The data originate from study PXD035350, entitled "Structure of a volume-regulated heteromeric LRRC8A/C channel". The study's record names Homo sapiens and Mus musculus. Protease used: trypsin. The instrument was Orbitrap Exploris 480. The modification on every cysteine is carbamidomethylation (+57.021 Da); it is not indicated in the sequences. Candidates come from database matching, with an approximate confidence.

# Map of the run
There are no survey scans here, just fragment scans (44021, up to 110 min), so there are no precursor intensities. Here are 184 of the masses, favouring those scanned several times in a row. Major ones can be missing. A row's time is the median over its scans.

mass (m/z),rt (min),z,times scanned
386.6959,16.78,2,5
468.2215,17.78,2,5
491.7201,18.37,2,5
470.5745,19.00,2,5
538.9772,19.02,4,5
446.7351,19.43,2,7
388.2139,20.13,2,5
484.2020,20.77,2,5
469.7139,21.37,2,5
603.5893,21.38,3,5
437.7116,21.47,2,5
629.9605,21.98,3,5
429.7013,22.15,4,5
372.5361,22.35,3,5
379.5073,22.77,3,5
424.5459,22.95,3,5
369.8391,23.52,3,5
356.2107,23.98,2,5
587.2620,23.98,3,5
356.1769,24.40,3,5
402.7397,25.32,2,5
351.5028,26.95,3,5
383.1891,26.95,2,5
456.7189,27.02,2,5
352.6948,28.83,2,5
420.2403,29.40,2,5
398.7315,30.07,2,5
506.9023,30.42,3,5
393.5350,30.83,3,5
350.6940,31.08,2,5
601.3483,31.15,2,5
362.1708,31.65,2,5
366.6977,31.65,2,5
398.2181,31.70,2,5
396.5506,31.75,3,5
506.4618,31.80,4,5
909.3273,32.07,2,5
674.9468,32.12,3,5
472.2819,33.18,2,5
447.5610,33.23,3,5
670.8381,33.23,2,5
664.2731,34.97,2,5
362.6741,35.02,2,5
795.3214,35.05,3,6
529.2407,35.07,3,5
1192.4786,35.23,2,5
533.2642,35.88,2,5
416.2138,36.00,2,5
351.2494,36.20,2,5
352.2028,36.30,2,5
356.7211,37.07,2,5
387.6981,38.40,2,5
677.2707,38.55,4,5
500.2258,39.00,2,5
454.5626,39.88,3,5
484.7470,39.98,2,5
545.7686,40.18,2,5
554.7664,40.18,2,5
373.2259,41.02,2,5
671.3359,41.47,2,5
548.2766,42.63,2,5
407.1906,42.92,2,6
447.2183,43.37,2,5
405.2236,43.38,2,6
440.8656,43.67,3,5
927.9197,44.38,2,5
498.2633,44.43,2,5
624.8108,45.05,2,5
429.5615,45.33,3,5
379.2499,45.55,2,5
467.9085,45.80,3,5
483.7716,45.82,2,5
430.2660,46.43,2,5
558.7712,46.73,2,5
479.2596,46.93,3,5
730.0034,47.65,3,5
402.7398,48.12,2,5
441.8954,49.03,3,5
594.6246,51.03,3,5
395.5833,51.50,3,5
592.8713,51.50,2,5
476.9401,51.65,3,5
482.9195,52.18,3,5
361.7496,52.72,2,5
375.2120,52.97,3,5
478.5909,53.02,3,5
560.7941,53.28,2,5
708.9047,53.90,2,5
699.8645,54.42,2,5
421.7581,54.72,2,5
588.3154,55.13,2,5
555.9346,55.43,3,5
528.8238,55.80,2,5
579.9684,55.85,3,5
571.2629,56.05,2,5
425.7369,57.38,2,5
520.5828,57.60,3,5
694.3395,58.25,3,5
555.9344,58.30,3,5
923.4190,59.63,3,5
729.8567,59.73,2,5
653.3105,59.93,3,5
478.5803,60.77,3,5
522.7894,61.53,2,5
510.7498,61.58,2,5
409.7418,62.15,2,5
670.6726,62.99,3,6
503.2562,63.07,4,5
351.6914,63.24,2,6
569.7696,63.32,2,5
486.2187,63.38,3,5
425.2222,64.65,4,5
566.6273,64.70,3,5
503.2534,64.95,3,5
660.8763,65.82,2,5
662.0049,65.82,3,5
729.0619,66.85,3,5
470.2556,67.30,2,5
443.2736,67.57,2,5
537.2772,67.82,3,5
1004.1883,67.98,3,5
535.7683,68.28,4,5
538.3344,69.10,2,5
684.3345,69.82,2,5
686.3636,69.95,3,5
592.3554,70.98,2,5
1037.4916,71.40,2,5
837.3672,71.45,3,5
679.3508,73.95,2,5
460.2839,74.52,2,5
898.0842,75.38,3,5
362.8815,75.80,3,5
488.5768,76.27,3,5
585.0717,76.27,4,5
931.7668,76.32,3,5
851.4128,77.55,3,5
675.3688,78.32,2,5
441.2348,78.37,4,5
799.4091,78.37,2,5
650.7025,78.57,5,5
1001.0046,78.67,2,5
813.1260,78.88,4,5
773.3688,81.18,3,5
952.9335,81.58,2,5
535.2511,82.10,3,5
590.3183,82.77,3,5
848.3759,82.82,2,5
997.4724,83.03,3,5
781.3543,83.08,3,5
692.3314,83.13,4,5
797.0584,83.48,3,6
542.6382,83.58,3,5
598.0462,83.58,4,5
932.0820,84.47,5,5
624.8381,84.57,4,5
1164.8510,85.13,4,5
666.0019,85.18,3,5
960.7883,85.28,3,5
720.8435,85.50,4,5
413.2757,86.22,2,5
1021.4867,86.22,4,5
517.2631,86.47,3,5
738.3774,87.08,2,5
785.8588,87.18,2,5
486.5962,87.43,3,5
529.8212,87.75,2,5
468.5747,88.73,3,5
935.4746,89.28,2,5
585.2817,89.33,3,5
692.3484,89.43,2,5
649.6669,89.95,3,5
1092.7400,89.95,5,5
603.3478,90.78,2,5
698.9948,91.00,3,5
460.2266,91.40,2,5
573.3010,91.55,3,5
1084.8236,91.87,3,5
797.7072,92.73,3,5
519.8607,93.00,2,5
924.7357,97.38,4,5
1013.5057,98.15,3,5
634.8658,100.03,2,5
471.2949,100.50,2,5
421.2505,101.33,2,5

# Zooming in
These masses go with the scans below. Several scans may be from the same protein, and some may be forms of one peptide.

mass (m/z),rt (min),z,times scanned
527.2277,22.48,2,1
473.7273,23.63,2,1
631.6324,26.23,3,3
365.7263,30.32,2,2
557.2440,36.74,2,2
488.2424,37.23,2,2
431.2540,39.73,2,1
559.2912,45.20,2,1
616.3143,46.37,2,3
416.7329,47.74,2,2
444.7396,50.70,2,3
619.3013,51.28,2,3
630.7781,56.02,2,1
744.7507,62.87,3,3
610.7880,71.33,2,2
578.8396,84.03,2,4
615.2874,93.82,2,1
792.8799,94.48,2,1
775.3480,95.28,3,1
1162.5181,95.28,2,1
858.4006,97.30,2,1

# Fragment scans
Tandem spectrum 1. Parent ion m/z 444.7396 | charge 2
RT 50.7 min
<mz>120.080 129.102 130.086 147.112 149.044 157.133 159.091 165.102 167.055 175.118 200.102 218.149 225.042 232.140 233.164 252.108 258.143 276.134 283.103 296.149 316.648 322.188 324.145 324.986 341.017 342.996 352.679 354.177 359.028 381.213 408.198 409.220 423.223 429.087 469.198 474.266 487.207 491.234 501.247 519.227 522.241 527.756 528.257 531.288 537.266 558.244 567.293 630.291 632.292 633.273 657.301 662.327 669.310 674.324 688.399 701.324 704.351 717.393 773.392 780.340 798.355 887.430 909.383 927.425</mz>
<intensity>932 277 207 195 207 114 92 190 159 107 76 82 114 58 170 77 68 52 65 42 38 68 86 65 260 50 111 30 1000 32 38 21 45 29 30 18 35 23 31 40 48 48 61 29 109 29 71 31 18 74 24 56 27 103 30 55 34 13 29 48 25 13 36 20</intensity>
Suggested sequence: ALHWYAK
How sure: 99%
Fragment assignments: 147.11 (y1), 218.15 (y2), 381.21 (y3), 567.29 (y4), 704.35 (y5), 352.68 (y5++), 409.22 (y6++), 322.19 (b3), 129.10 (y1-H2O), 130.09 (y1-NH3), 157.13 (a2), 159.09 (immonium W)
Probably co-isolated: IFQGNVHNFEK (3+, m/z 444.89): 423.22 (y3), 537.27 (y4), 674.32 (y5), 773.39 (y6), 887.43 (y7)

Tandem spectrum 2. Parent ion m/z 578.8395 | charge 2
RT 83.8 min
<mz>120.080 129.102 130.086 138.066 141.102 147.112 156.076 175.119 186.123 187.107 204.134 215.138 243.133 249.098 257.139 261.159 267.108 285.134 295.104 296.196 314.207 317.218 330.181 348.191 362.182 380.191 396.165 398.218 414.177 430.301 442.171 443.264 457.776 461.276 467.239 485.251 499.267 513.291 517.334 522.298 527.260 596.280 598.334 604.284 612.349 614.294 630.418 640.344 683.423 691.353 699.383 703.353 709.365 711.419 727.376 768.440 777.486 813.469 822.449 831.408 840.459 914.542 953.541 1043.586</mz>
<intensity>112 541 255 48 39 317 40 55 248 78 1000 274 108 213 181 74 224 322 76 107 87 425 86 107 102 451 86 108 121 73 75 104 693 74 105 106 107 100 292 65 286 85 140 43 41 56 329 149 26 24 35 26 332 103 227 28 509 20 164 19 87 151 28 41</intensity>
Suggested sequence: IEHFISILGK
How sure: 99%
Fragment assignments: 147.11 (y1), 204.13 (y2), 317.22 (y3), 430.30 (y4), 517.33 (y5), 630.42 (y6), 777.49 (y7), 914.54 (y8), 457.78 (y8++), 1043.59 (y9), 522.30 (y9++), 243.13 (b2), 380.19 (b3), 527.26 (b4), 640.34 (b5), 727.38 (b6), 840.46 (b7), 953.54 (b8), 129.10 (y1-H2O), 130.09 (y1-NH3), 186.12 (y2-H2O), 187.11 (y2-NH3), 513.29 (y9-H2O++), 362.18 (b3-H2O), 709.37 (b6-H2O), 822.45 (b7-H2O), 215.14 (a2), 499.27 (a4), 612.35 (a5), 699.38 (a6), 249.10 (internal-EH-H2O), 257.14 (internal-HF-CO), 261.16 (internal-FI), 267.11 (internal-EH), 285.13 (internal-HF), 296.20 (internal-ISI-H2O), 314.21 (internal-ISI), 330.18 (internal-FIS-H2O), 348.19 (internal-FIS), 396.17 (internal-EHF-H2O), 398.22 (internal-HFI), 414.18 (internal-EHF), 461.28 (internal-FISI), 485.25 (internal-HFIS), 120.08 (immonium F)

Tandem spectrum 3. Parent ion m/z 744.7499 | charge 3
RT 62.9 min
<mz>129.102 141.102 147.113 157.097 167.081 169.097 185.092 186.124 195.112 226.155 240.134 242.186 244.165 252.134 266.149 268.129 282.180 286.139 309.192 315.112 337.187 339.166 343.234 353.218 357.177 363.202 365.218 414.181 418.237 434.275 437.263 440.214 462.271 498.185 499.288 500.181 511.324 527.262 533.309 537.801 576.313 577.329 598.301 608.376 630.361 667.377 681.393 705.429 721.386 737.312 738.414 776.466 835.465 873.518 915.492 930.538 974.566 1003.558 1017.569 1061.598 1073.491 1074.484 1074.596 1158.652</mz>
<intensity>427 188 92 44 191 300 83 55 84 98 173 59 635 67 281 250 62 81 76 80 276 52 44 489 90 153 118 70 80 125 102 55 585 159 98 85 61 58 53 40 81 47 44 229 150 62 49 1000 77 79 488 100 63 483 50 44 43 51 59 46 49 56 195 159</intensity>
Suggested sequence: WWGALSLLFWVPVQAAFLK
How sure: 60%
Fragment assignments: 147.11 (y1), 776.47 (y7), 873.52 (y8), 437.26 (y8++), 930.54 (y17++), 129.10 (y1-H2O), 242.19 (y2-H2O)

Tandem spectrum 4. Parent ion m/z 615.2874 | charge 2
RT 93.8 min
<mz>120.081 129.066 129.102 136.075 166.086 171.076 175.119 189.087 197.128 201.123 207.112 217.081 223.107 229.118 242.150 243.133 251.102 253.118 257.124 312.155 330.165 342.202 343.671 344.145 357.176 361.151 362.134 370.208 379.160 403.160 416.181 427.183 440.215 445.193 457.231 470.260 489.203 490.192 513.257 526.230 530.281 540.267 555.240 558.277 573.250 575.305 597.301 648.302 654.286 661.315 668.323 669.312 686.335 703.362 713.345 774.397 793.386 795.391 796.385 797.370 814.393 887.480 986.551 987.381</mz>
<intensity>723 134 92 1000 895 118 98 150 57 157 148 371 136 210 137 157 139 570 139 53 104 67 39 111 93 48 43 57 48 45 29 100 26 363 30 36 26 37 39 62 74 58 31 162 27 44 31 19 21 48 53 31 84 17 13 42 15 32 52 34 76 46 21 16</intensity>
Suggested sequence: TDLDLQQYSF
How sure: 99%
Fragment assignments: 166.09 (y1), 253.12 (y2), 416.18 (y3), 217.08 (b2), 330.17 (b3), 445.19 (b4), 558.28 (b5), 686.34 (b6), 814.39 (b7), 526.23 (y4-H2O), 654.29 (y5-H2O), 312.16 (b3-H2O), 427.18 (b4-H2O), 540.27 (b5-H2O), 668.32 (b6-H2O), 669.31 (b6-NH3), 796.39 (b7-H2O), 797.37 (b7-NH3), 189.09 (a2), 530.28 (a5), 201.12 (internal-DL-CO), 223.11 (internal-YS-CO), 229.12 (internal-DL), 242.15 (internal-LQ), 251.10 (internal-YS), 257.12 (internal-QQ), 342.20 (internal-LDL), 344.15 (internal-DLD), 357.18 (internal-DLQ), 361.15 (internal-QYS-H2O), 370.21 (internal-LQQ), 379.16 (internal-QYS), 457.23 (internal-DLDL), 470.26 (internal-LDLQ), 120.08 (immonium F), 136.08 (immonium Y)

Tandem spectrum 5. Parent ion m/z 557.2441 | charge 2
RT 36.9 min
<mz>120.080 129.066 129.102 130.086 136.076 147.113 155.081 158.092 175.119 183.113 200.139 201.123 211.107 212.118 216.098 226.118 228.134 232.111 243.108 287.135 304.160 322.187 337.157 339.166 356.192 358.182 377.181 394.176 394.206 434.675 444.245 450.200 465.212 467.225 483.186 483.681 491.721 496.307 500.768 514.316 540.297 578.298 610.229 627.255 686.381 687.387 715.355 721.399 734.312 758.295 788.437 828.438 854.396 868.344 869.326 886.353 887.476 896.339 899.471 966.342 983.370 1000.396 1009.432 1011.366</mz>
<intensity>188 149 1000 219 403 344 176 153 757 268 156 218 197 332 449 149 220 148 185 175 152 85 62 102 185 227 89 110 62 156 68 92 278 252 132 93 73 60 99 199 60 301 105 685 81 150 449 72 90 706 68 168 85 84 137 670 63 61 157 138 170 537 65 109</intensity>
Suggested sequence: INQMCYER
How sure: 99%
Fragment assignments: 175.12 (y1), 304.16 (y2), 467.23 (y3), 627.26 (y4), 758.30 (y5), 886.35 (y6), 1000.40 (y7), 228.13 (b2), 356.19 (b3), 158.09 (y1-NH3), 287.14 (y2-NH3), 450.20 (y3-NH3), 610.23 (y4-NH3), 868.34 (y6-H2O), 869.33 (y6-NH3), 434.68 (y6-H2O++), 983.37 (y7-NH3), 211.11 (b2-NH3), 339.17 (b3-NH3), 200.14 (a2), 243.11 (internal-NQ), 136.08 (immonium Y)

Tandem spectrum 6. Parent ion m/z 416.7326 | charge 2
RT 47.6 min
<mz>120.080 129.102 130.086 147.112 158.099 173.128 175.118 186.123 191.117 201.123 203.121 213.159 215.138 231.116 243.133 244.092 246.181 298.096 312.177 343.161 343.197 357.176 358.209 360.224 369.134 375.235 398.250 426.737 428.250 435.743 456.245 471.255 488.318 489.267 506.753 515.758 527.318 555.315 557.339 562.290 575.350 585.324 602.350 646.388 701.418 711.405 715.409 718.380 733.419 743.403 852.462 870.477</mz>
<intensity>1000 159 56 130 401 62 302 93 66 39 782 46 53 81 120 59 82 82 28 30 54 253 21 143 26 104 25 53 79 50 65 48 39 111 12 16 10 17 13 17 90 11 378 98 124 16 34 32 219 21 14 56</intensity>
Suggested sequence: MVLENVK
How sure: 99%
Fragment assignments: 147.11 (y1), 246.18 (y2), 360.22 (y3), 489.27 (y4), 602.35 (y5), 701.42 (y6), 231.12 (b2), 129.10 (y1-H2O), 130.09 (y1-NH3), 343.20 (y3-NH3), 471.26 (y4-H2O), 585.32 (y5-NH3), 203.12 (a2), 343.16 (internal-ENV), 357.18 (internal-LEN), 456.25 (internal-VLEN)

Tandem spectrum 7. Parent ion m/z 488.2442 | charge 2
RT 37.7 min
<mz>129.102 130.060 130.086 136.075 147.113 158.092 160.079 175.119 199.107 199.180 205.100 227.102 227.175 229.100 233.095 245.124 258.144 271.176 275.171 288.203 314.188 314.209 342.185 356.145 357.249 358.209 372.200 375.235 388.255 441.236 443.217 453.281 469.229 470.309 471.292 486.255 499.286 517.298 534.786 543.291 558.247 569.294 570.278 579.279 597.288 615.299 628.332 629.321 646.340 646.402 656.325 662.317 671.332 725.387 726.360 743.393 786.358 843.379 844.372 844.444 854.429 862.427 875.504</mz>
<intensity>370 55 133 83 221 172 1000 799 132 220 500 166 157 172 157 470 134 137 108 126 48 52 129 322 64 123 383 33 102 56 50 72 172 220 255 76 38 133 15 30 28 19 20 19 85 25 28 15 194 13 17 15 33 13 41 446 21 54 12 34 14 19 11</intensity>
Suggested sequence: MTPEELQK
How sure: 99%
Fragment assignments: 147.11 (y1), 275.17 (y2), 388.26 (y3), 517.30 (y4), 646.34 (y5), 743.39 (y6), 372.20 (y6++), 844.44 (y7), 233.10 (b2), 129.10 (y1-H2O), 130.09 (y1-NH3), 258.14 (y2-NH3), 499.29 (y4-H2O), 628.33 (y5-H2O), 725.39 (y6-H2O), 726.36 (y6-NH3), 205.10 (a2), 356.15 (internal-PEE), 469.23 (internal-PEEL), 597.29 (internal-PEELQ)

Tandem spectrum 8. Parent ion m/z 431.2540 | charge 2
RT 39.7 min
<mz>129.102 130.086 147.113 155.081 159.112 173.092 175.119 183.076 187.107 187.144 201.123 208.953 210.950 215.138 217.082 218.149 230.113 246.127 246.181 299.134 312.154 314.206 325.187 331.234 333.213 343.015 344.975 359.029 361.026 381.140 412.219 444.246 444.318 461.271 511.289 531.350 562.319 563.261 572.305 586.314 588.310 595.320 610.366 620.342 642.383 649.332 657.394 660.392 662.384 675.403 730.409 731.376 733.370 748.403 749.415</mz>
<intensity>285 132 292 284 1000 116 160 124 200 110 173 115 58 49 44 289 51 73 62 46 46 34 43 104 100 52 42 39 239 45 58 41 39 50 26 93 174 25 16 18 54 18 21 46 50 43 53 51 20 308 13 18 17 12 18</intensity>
Suggested sequence: SVLTQSVK
How sure: 99%
Fragment assignments: 147.11 (y1), 246.18 (y2), 333.21 (y3), 461.27 (y4), 562.32 (y5), 675.40 (y6), 187.11 (b2), 129.10 (y1-H2O), 130.09 (y1-NH3), 444.25 (y4-NH3), 657.39 (y6-H2O), 511.29 (b5-H2O), 159.11 (a2), 187.14 (internal-LT-CO), 215.14 (internal-LT), 230.11 (internal-TQ), 314.21 (internal-VLT)

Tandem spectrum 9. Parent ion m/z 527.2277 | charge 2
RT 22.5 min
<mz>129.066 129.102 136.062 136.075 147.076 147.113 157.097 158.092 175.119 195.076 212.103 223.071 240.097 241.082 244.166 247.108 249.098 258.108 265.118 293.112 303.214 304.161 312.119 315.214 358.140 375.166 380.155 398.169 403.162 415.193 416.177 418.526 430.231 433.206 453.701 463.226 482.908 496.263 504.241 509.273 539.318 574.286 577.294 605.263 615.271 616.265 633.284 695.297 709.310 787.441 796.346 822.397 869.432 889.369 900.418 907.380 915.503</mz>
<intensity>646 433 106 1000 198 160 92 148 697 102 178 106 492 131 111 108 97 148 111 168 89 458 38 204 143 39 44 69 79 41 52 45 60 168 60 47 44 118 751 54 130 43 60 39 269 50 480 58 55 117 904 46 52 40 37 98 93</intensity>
Suggested sequence: EQYEAEER
How sure: 99%
Fragment assignments: 175.12 (y1), 304.16 (y2), 433.21 (y3), 504.24 (y4), 633.28 (y5), 796.35 (y6), 258.11 (b2), 158.09 (y1-NH3), 415.19 (y3-H2O), 416.18 (y3-NH3), 615.27 (y5-H2O), 907.38 (y7-NH3), 453.70 (y7-H2O++), 240.10 (b2-H2O), 241.08 (b2-NH3), 403.16 (b3-H2O), 265.12 (internal-YE-CO), 293.11 (internal-YE), 136.08 (immonium Y)

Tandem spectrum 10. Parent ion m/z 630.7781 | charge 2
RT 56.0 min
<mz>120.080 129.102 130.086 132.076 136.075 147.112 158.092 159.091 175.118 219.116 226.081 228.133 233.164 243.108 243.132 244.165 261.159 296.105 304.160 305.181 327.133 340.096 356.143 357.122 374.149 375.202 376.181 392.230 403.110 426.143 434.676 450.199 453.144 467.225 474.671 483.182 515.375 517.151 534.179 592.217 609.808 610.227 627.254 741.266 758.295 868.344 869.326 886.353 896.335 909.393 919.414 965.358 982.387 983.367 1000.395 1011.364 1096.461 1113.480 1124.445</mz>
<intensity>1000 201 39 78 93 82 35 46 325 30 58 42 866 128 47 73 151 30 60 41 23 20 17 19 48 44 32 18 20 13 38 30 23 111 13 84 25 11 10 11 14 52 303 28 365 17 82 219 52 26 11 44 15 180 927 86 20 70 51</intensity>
Relative to scan 5, the neutral mass is about 147.07 Da heavier. The peaks in common include that scan's y1, y2, y3, y4, y5, y6 and y7. Moved by the same mass: that scan's b2 to 375.20 (b3 here).
Suggested sequence: FINQMCYER
How sure: 99%
Fragment assignments: 175.12 (y1), 304.16 (y2), 467.23 (y3), 627.25 (y4), 758.30 (y5), 886.35 (y6), 1000.40 (y7), 1113.48 (y8), 261.16 (b2), 375.20 (b3), 158.09 (y1-NH3), 450.20 (y3-NH3), 610.23 (y4-NH3), 741.27 (y5-NH3), 868.34 (y6-H2O), 869.33 (y6-NH3), 434.68 (y6-H2O++), 982.39 (y7-H2O), 983.37 (y7-NH3), 1096.46 (y8-NH3), 233.16 (a2), 228.13 (internal-IN), 243.11 (internal-NQ), 374.15 (internal-NQM), 453.14 (internal-CYE), 534.18 (internal-NQMC), 120.08 (immonium F), 136.08 (immonium Y)

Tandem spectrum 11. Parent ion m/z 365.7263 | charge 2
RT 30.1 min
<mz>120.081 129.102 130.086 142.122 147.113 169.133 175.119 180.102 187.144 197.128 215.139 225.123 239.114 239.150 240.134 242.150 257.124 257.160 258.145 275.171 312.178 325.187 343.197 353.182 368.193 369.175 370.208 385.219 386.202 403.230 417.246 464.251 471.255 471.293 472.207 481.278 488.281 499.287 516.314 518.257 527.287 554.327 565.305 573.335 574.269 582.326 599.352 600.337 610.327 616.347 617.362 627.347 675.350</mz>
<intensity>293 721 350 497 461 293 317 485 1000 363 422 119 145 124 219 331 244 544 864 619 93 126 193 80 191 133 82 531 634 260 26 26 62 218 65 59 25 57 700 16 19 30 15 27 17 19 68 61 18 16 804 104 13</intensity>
Suggested sequence: ITLAGQK
How sure: 70%
Other possibilities: TLIAGQK, 15%
The fragments do not clearly separate these candidates.
Fragment assignments for the first candidate: 147.11 (y1), 275.17 (y2), 403.23 (y4), 516.31 (y5), 617.36 (y6), 215.14 (b2), 129.10 (y1-H2O), 130.09 (y1-NH3), 257.16 (y2-H2O), 258.15 (y2-NH3), 385.22 (y4-H2O), 386.20 (y4-NH3), 499.29 (y5-NH3), 599.35 (y6-H2O), 600.34 (y6-NH3), 197.13 (b2-H2O), 187.14 (a2), 242.15 (internal-LAG), 257.12 (internal-AGQ), 343.20 (internal-TLAG), 370.21 (internal-LAGQ)

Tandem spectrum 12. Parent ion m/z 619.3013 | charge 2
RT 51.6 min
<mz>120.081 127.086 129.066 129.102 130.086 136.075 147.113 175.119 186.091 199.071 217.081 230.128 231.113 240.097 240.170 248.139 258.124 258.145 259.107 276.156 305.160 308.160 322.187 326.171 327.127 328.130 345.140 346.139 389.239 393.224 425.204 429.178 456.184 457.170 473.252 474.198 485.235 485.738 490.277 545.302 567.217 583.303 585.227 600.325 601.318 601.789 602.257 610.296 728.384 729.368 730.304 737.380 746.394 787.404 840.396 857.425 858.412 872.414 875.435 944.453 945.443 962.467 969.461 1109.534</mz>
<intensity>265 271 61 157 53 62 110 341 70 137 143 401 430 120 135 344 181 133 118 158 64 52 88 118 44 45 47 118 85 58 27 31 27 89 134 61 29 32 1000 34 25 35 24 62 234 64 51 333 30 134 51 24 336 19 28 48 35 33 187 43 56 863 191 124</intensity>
Suggested sequence: QFSEQQPAFR
How sure: 99%
Fragment assignments: 175.12 (y1), 322.19 (y2), 393.22 (y3), 490.28 (y4), 746.39 (y6), 875.44 (y7), 962.47 (y8), 1109.53 (y9), 305.16 (y2-NH3), 473.25 (y4-NH3), 729.37 (y6-NH3), 857.43 (y7-H2O), 858.41 (y7-NH3), 944.45 (y8-H2O), 945.44 (y8-NH3), 258.12 (b2-H2O), 259.11 (b2-NH3), 346.14 (b3-NH3), 474.20 (b4-H2O), 602.26 (b5-H2O), 248.14 (a2), 610.30 (precursor-H2O++), 199.07 (internal-SE-H2O), 217.08 (internal-SE), 327.13 (internal-SEQ-H2O), 345.14 (internal-SEQ), 120.08 (immonium F)

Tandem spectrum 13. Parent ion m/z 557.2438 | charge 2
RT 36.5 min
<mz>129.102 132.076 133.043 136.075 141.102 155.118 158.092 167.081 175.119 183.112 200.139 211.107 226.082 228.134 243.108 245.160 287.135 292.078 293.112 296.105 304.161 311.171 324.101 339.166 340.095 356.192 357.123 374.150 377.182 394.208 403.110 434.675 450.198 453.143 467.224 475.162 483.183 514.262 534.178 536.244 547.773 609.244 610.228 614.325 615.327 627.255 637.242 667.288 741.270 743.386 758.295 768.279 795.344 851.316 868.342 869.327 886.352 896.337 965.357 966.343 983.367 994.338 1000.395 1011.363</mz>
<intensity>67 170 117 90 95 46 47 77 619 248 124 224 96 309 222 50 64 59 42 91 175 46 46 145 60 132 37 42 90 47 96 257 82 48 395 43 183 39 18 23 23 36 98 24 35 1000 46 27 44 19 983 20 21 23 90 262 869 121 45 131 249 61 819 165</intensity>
The same precursor as scan 5 and at about the same time. Shared peaks include that scan's b3, y1, y2, y3, y4, y5, y6 and y7.
Suggested sequence: INQMCYER
How sure: 99%
Fragment assignments: 175.12 (y1), 304.16 (y2), 467.22 (y3), 627.26 (y4), 758.30 (y5), 886.35 (y6), 1000.40 (y7), 228.13 (b2), 356.19 (b3), 158.09 (y1-NH3), 287.14 (y2-NH3), 450.20 (y3-NH3), 609.24 (y4-H2O), 610.23 (y4-NH3), 741.27 (y5-NH3), 868.34 (y6-H2O), 869.33 (y6-NH3), 434.68 (y6-H2O++), 983.37 (y7-NH3), 211.11 (b2-NH3), 339.17 (b3-NH3), 200.14 (a2), 243.11 (internal-NQ), 292.08 (internal-MC), 293.11 (internal-YE), 296.11 (internal-CY-CO), 324.10 (internal-CY), 374.15 (internal-NQM), 453.14 (internal-CYE), 534.18 (internal-NQMC), 133.04 (immonium C(cam)), 136.08 (immonium Y)

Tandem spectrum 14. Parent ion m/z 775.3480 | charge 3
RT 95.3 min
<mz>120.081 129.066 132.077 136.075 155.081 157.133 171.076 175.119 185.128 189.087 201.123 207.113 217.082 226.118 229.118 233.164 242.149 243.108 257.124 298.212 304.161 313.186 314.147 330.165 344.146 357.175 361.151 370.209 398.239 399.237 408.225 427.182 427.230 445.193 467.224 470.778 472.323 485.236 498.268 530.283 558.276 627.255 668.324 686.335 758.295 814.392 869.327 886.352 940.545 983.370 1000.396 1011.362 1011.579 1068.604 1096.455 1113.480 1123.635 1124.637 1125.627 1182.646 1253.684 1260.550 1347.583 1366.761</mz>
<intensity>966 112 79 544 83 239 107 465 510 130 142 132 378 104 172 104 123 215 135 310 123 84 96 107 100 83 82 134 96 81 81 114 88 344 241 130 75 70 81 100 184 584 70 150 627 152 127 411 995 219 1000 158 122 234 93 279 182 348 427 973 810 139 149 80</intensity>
Compared with scan 10, the neutral mass is about 1063.48 Da heavier. The peaks in common include that scan's y1, y2, y3, y4, y5, y6, y7 and y8.
Suggested sequence: TDLDLQQYSFINQMCYER
How sure: 99%
Fragment assignments: 175.12 (y1), 304.16 (y2), 467.22 (y3), 627.26 (y4), 758.30 (y5), 886.35 (y6), 1000.40 (y7), 1113.48 (y8), 1260.55 (y9), 1347.58 (y10), 217.08 (b2), 330.17 (b3), 445.19 (b4), 558.28 (b5), 686.34 (b6), 814.39 (b7), 869.33 (y6-NH3), 983.37 (y7-NH3), 1096.46 (y8-NH3), 427.18 (b4-H2O), 668.32 (b6-H2O), 189.09 (a2), 530.28 (a5), 201.12 (internal-DL-CO), 229.12 (internal-DL), 242.15 (internal-LQ), 243.11 (internal-NQ), 257.12 (internal-QQ), 344.15 (internal-DLD), 357.18 (internal-DLQ), 370.21 (internal-LQQ), 485.24 (internal-DLQQ), 120.08 (immonium F), 136.08 (immonium Y)
Probably co-isolated: ALIAGGGAPEIELALR (2+, m/z 775.95): 185.13 (b2), 298.21 (b3), 472.32 (y4), 940.55 (y8), 1011.58 (y9), 1068.60 (y10), 1125.63 (y11), 1182.65 (y12), 1253.68 (y13), 1366.76 (y14)

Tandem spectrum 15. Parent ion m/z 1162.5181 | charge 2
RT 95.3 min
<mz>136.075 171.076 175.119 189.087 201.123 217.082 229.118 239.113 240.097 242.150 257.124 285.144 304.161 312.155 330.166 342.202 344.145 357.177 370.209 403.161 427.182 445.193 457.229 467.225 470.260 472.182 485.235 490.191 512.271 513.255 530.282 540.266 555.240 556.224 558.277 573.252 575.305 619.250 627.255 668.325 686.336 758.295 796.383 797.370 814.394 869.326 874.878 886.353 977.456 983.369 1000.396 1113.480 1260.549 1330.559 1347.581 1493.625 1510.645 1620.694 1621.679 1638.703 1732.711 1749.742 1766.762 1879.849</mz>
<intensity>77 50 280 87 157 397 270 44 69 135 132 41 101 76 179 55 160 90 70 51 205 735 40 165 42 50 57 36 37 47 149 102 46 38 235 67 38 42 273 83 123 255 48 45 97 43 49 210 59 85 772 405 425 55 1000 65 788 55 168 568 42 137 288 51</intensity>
Same neutral mass as scan 14, at another charge and at about the same time. The peaks in common include that scan's y3, y4, y5, y6, y7, y8, y9 and y10.
Suggested sequence: TDLDLQQYSFINQMCYER
How sure: 99%
Fragment assignments: 175.12 (y1), 304.16 (y2), 467.23 (y3), 627.26 (y4), 758.30 (y5), 886.35 (y6), 1000.40 (y7), 1113.48 (y8), 1260.55 (y9), 1347.58 (y10), 1510.65 (y11), 1638.70 (y12), 1766.76 (y13), 1879.85 (y14), 217.08 (b2), 330.17 (b3), 445.19 (b4), 558.28 (b5), 686.34 (b6), 814.39 (b7), 977.46 (b8), 869.33 (y6-NH3), 983.37 (y7-NH3), 1330.56 (y10-NH3), 1493.63 (y11-NH3), 1620.69 (y12-H2O), 1621.68 (y12-NH3), 1749.74 (y13-NH3), 874.88 (y13-H2O++), 312.16 (b3-H2O), 427.18 (b4-H2O), 540.27 (b5-H2O), 668.33 (b6-H2O), 796.38 (b7-H2O), 797.37 (b7-NH3), 189.09 (a2), 530.28 (a5), 201.12 (internal-DL-CO), 229.12 (internal-DL), 242.15 (internal-LQ), 257.12 (internal-QQ), 342.20 (internal-LDL), 344.15 (internal-DLD), 357.18 (internal-DLQ), 370.21 (internal-LQQ), 457.23 (internal-DLDL), 470.26 (internal-LDLQ), 485.24 (internal-DLQQ), 136.08 (immonium Y)

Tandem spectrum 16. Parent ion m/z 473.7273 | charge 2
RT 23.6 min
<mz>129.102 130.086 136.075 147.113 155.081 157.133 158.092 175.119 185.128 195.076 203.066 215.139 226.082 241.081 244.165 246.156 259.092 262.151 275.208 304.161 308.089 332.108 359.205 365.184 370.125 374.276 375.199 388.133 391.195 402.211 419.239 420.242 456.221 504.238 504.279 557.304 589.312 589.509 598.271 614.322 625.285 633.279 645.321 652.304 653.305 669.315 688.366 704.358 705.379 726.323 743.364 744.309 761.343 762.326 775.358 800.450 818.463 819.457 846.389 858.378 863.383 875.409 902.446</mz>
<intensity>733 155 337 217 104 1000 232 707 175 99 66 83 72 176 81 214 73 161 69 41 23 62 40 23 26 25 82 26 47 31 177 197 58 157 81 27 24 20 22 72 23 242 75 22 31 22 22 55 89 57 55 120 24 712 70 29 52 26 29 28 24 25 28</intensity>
Suggested sequence: AIEEEEAR
How sure: 99%
Fragment assignments: 175.12 (y1), 246.16 (y2), 375.20 (y3), 504.24 (y4), 633.28 (y5), 762.33 (y6), 875.41 (y7), 185.13 (b2), 158.09 (y1-NH3), 744.31 (y6-H2O), 858.38 (y7-NH3), 157.13 (a2), 241.08 (internal-EE-H2O), 259.09 (internal-EE), 370.13 (internal-EEE-H2O), 388.13 (internal-EEE)

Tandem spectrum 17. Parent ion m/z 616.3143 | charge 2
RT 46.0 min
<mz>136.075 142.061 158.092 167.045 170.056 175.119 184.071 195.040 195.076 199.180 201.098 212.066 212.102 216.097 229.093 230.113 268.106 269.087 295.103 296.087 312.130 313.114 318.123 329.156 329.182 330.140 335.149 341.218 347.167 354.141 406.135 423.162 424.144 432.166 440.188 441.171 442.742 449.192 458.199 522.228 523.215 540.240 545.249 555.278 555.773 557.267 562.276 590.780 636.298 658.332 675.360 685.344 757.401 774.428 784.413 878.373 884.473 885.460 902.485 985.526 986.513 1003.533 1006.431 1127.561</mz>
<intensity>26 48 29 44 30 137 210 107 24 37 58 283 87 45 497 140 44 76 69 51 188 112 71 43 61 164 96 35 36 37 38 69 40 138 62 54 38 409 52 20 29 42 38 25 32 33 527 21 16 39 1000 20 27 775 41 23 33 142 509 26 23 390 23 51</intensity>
Suggested sequence: NNTQVLINCR
How sure: 99%
Fragment assignments: 175.12 (y1), 335.15 (y2), 449.19 (y3), 562.28 (y4), 675.36 (y5), 774.43 (y6), 902.49 (y7), 1003.53 (y8), 229.09 (b2), 330.14 (b3), 458.20 (b4), 557.27 (b5), 158.09 (y1-NH3), 318.12 (y2-NH3), 432.17 (y3-NH3), 545.25 (y4-NH3), 658.33 (y5-NH3), 757.40 (y6-NH3), 885.46 (y7-NH3), 985.53 (y8-H2O), 986.51 (y8-NH3), 212.07 (b2-NH3), 312.13 (b3-H2O), 313.11 (b3-NH3), 440.19 (b4-H2O), 441.17 (b4-NH3), 540.24 (b5-NH3), 201.10 (a2), 212.10 (internal-TQ-H2O), 216.10 (internal-NT), 230.11 (internal-TQ), 329.18 (internal-TQV), 341.22 (internal-QVL)

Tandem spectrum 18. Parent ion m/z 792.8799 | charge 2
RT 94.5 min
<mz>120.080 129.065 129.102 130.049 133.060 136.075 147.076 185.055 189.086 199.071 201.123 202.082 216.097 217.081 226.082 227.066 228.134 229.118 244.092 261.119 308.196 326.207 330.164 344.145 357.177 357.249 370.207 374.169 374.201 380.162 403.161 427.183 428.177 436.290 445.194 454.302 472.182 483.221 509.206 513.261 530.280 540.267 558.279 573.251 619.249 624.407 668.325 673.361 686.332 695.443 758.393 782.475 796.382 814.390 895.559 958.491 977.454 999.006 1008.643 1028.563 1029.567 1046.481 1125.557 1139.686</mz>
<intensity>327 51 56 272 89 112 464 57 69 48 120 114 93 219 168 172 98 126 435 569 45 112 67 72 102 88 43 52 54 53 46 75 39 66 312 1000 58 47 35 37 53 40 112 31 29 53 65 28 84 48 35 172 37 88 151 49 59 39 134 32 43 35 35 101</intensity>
Relative to scan 4, this peptide measures about 355.18 Da heavier. The peaks in common include that scan's b2, b3, b4, b5, b6 and b7.
Suggested sequence: TDLDLQQYSFINQ
How sure: 99%
Fragment assignments: 147.08 (y1), 261.12 (y2), 374.20 (y3), 217.08 (b2), 330.16 (b3), 445.19 (b4), 558.28 (b5), 686.33 (b6), 814.39 (b7), 977.45 (b8), 129.07 (y1-H2O), 130.05 (y1-NH3), 244.09 (y2-NH3), 357.18 (y3-NH3), 199.07 (b2-H2O), 427.18 (b4-H2O), 540.27 (b5-H2O), 668.33 (b6-H2O), 796.38 (b7-H2O), 1046.48 (b9-H2O), 189.09 (a2), 530.28 (a5), 201.12 (internal-DL-CO), 228.13 (internal-IN), 229.12 (internal-DL), 344.15 (internal-DLD), 370.21 (internal-LQQ), 120.08 (immonium F), 136.08 (immonium Y)

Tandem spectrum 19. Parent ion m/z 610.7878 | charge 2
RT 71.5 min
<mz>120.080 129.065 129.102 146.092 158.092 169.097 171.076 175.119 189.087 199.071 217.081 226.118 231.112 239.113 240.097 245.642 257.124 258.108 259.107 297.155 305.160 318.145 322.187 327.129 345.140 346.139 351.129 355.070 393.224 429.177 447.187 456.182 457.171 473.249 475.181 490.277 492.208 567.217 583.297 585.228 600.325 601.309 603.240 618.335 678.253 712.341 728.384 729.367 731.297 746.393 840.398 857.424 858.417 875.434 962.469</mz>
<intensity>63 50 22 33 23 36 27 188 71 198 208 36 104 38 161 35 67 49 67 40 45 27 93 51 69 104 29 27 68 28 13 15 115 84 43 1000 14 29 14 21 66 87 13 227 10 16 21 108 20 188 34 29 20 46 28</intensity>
Against scan 12, the neutral mass is about 17.03 Da lighter. Shared peaks include that scan's y1, y2, y3, y4, y6, y7 and y8.
Suggested sequence: (pyro)-QFSEQQPAFR
How sure: 99%
Fragment assignments: 175.12 (y1), 322.19 (y2), 393.22 (y3), 490.28 (y4), 618.34 (y5), 746.39 (y6), 875.43 (y7), 962.47 (y8), 259.11 (b2), 346.14 (b3), 475.18 (b4), 603.24 (b5), 731.30 (b6), 158.09 (y1-NH3), 305.16 (y2-NH3), 473.25 (y4-NH3), 601.31 (y5-NH3), 729.37 (y6-NH3), 857.42 (y7-H2O), 858.42 (y7-NH3), 457.17 (b4-H2O), 585.23 (b5-H2O), 231.11 (a2), 318.15 (a3), 447.19 (a4), 169.10 (internal-PA), 189.09 (internal-SE-CO), 199.07 (internal-SE-H2O), 217.08 (internal-SE), 226.12 (internal-QP), 240.10 (internal-EQ-H2O), 257.12 (internal-QQ), 258.11 (internal-EQ), 297.16 (internal-QPA), 327.13 (internal-SEQ-H2O), 345.14 (internal-SEQ), 492.21 (internal-FSEQ), 120.08 (immonium F)

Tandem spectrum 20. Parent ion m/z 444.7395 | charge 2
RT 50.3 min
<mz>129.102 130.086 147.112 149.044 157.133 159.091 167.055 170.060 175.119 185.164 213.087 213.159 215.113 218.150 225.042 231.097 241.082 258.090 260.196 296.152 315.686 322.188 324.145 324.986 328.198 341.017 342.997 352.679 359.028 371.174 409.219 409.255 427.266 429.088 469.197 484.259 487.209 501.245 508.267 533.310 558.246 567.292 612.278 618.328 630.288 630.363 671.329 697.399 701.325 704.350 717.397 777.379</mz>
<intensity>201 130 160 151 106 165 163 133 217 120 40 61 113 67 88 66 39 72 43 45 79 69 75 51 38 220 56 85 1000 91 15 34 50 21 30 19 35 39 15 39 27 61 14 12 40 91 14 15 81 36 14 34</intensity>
Same precursor as scan 1 and at about the same time. Recurring here: that scan's b3, y1, y2, y4, y5, y5++ and y6++.
Suggested sequence: ALHWYAK
How sure: 99%
Fragment assignments: 147.11 (y1), 218.15 (y2), 567.29 (y4), 704.35 (y5), 352.68 (y5++), 409.22 (y6++), 322.19 (b3), 508.27 (b4), 671.33 (b5), 129.10 (y1-H2O), 130.09 (y1-NH3), 157.13 (a2), 159.09 (immonium W)

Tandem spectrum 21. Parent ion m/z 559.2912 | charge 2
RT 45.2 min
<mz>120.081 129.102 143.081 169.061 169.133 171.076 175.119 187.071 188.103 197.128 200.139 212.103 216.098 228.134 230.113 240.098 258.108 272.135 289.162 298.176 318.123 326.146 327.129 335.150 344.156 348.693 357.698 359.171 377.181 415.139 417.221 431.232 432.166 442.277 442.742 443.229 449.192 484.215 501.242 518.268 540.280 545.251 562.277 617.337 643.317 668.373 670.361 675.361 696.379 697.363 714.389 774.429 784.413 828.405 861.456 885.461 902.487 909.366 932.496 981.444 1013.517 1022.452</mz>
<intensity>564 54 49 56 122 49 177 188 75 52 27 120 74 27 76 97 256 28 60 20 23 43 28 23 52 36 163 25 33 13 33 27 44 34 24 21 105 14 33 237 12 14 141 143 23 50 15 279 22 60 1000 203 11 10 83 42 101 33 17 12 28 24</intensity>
Relative to scan 17, the neutral mass is about 114.05 Da lighter. The peaks in common include that scan's y1, y2, y3, y4, y5, y6 and y7. Moved by the same mass: that scan's b3 to 216.10 (b2 here), b4 to 344.16 (b3 here), b5 to 443.23 (b4 here).
Suggested sequence: NTQVLINCR
How sure: 99%
Fragment assignments: 175.12 (y1), 335.15 (y2), 449.19 (y3), 562.28 (y4), 675.36 (y5), 774.43 (y6), 902.49 (y7), 216.10 (b2), 344.16 (b3), 443.23 (b4), 318.12 (y2-NH3), 432.17 (y3-NH3), 545.25 (y4-NH3), 885.46 (y7-NH3), 326.15 (b3-H2O), 327.13 (b3-NH3), 188.10 (a2)

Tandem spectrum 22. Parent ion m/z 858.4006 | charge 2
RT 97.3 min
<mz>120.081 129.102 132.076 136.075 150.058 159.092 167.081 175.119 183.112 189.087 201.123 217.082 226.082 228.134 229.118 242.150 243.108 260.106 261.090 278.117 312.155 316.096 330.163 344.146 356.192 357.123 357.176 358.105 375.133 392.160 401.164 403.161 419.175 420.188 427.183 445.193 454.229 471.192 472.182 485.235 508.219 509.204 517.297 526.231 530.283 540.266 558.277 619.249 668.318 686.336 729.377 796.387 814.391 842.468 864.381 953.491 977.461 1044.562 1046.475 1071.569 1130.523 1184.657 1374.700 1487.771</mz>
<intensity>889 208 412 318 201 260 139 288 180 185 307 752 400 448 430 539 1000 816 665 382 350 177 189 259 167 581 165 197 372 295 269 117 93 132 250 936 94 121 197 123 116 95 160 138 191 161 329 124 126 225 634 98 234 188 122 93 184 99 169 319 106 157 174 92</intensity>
Against scan 18, this peptide measures about 131.04 Da heavier. The peaks in common include that scan's b2, b3, b4, b5, b6, b7 and b8. Shifted by that mass: scan 18's y1 to 278.12 (y2 here), y2 to 392.16 (y3 here).
Suggested sequence: TDLDLQQYSFINQM
How sure: 99%
Fragment assignments: 150.06 (y1), 278.12 (y2), 392.16 (y3), 217.08 (b2), 330.16 (b3), 445.19 (b4), 558.28 (b5), 686.34 (b6), 814.39 (b7), 977.46 (b8), 260.11 (y2-H2O), 261.09 (y2-NH3), 375.13 (y3-NH3), 312.16 (b3-H2O), 427.18 (b4-H2O), 540.27 (b5-H2O), 796.39 (b7-H2O), 1046.48 (b9-H2O), 189.09 (a2), 530.28 (a5), 201.12 (internal-DL-CO), 228.13 (internal-IN), 229.12 (internal-DL), 242.15 (internal-LQ), 243.11 (internal-NQ), 344.15 (internal-DLD), 356.19 (internal-INQ), 357.18 (internal-DLQ), 420.19 (internal-QQY), 485.24 (internal-DLQQ), 526.23 (internal-QYSF), 120.08 (immonium F), 136.08 (immonium Y)

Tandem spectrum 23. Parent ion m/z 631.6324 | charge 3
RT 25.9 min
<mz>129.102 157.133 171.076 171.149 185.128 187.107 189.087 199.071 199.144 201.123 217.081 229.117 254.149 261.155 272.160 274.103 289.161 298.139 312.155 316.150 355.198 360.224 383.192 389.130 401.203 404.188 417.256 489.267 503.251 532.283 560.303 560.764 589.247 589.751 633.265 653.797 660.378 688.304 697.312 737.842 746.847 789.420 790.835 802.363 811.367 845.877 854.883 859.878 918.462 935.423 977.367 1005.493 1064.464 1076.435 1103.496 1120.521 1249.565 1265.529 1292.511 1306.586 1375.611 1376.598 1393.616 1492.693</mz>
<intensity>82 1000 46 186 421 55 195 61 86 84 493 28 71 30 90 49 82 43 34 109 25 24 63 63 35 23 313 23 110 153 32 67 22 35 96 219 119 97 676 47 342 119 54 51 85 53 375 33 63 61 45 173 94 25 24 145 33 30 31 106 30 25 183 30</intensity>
Suggested sequence: ALSEVSGEDSEEKDNRK
How sure: 99%
Fragment assignments: 417.26 (y3), 532.28 (y4), 660.38 (y5), 789.42 (y6), 918.46 (y7), 1005.49 (y8), 503.25 (y8++), 1120.52 (y9), 560.76 (y9++), 1249.57 (y10), 1306.59 (y11), 653.80 (y11++), 1393.62 (y12), 697.31 (y12++), 1492.69 (y13), 746.85 (y13++), 811.37 (y14++), 854.88 (y15++), 185.13 (b2), 272.16 (b3), 401.20 (b4), 129.10 (y1-H2O), 1103.50 (y9-NH3), 1375.61 (y12-H2O), 1376.60 (y12-NH3), 688.30 (y12-H2O++), 737.84 (y13-H2O++), 802.36 (y14-H2O++), 845.88 (y15-H2O++), 254.15 (b3-H2O), 383.19 (b4-H2O), 157.13 (a2), 187.11 (internal-VS), 189.09 (internal-SE-CO), 199.07 (internal-SE-H2O), 201.12 (internal-LS), 217.08 (internal-SE), 229.12 (internal-EV), 274.10 (internal-SGE), 298.14 (internal-SEV-H2O), 316.15 (internal-SEV), 389.13 (internal-SGED)
Probably co-isolated: VVESCQAEVNK (2+, m/z 631.81): 199.14 (b2), 261.16 (y2), 360.22 (y3), 489.27 (y4), 560.30 (y5), 935.42 (y8), 1064.46 (y9)

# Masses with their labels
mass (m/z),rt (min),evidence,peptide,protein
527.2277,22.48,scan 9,EQYEAEER,CEP164
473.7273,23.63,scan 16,AIEEEEAR,CEP164
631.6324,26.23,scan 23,ALSEVSGEDSEEKDNRK,LRRC8C
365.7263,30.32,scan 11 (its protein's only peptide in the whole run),ITLAGQK (uncertain),"ZBBX, if the peptide is right (rests on one peptide)"
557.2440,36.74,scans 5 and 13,INQMCYER,LRRC8C
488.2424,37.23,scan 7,MTPEELQK,SNRPD2
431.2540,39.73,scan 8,SVLTQSVK,SNRPD2
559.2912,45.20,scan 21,NTQVLINCR,SNRPD2
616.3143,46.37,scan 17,NNTQVLINCR,SNRPD2
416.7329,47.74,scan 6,MVLENVK,SNRPD2
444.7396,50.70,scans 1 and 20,ALHWYAK,LRRC8C (or a close relative)
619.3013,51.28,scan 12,QFSEQQPAFR,LRRC8C
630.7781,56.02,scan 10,FINQMCYER,LRRC8C
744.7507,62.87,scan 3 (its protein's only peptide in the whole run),WWGALSLLFWVPVQAAFLK (uncertain),"Crtam, if the peptide is right (rests on one peptide)"
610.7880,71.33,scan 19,(pyro)-QFSEQQPAFR,LRRC8C
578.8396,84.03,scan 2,IEHFISILGK,LRRC8C (or a close relative)
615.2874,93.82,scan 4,TDLDLQQYSF,LRRC8C
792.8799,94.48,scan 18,TDLDLQQYSFINQ,LRRC8C
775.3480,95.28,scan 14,TDLDLQQYSFINQMCYER,LRRC8C
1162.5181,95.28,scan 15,TDLDLQQYSFINQMCYER,LRRC8C
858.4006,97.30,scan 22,TDLDLQQYSFINQM,LRRC8C

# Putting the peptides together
- Scans 1, 2, 4, 5, 10, 12, 13, 14, 15, 18, 19, 20, 22 and 23: 10 peptides of Volume-regulated anion channel subunit LRRC8C (LRRC8C, Q8TDW0). These scans cover residues 9-18, 101-125, 155-164 and 174-190 of its 803 residues. 2 of the peptides could also come from a close relative.
- Scans 6, 7, 8, 17 and 21: 5 peptides of Small nuclear ribonucleoprotein Sm D2 (SNRPD2, P62316). These scans cover residues 11-18, 30-47 and 65-71 of its 118 residues.
- Scans 9 and 16: 2 peptides of Centrosomal protein of 164 kDa (CEP164, Q9UPV0). These scans cover residues 654-661 and 867-874 of its 1460 residues.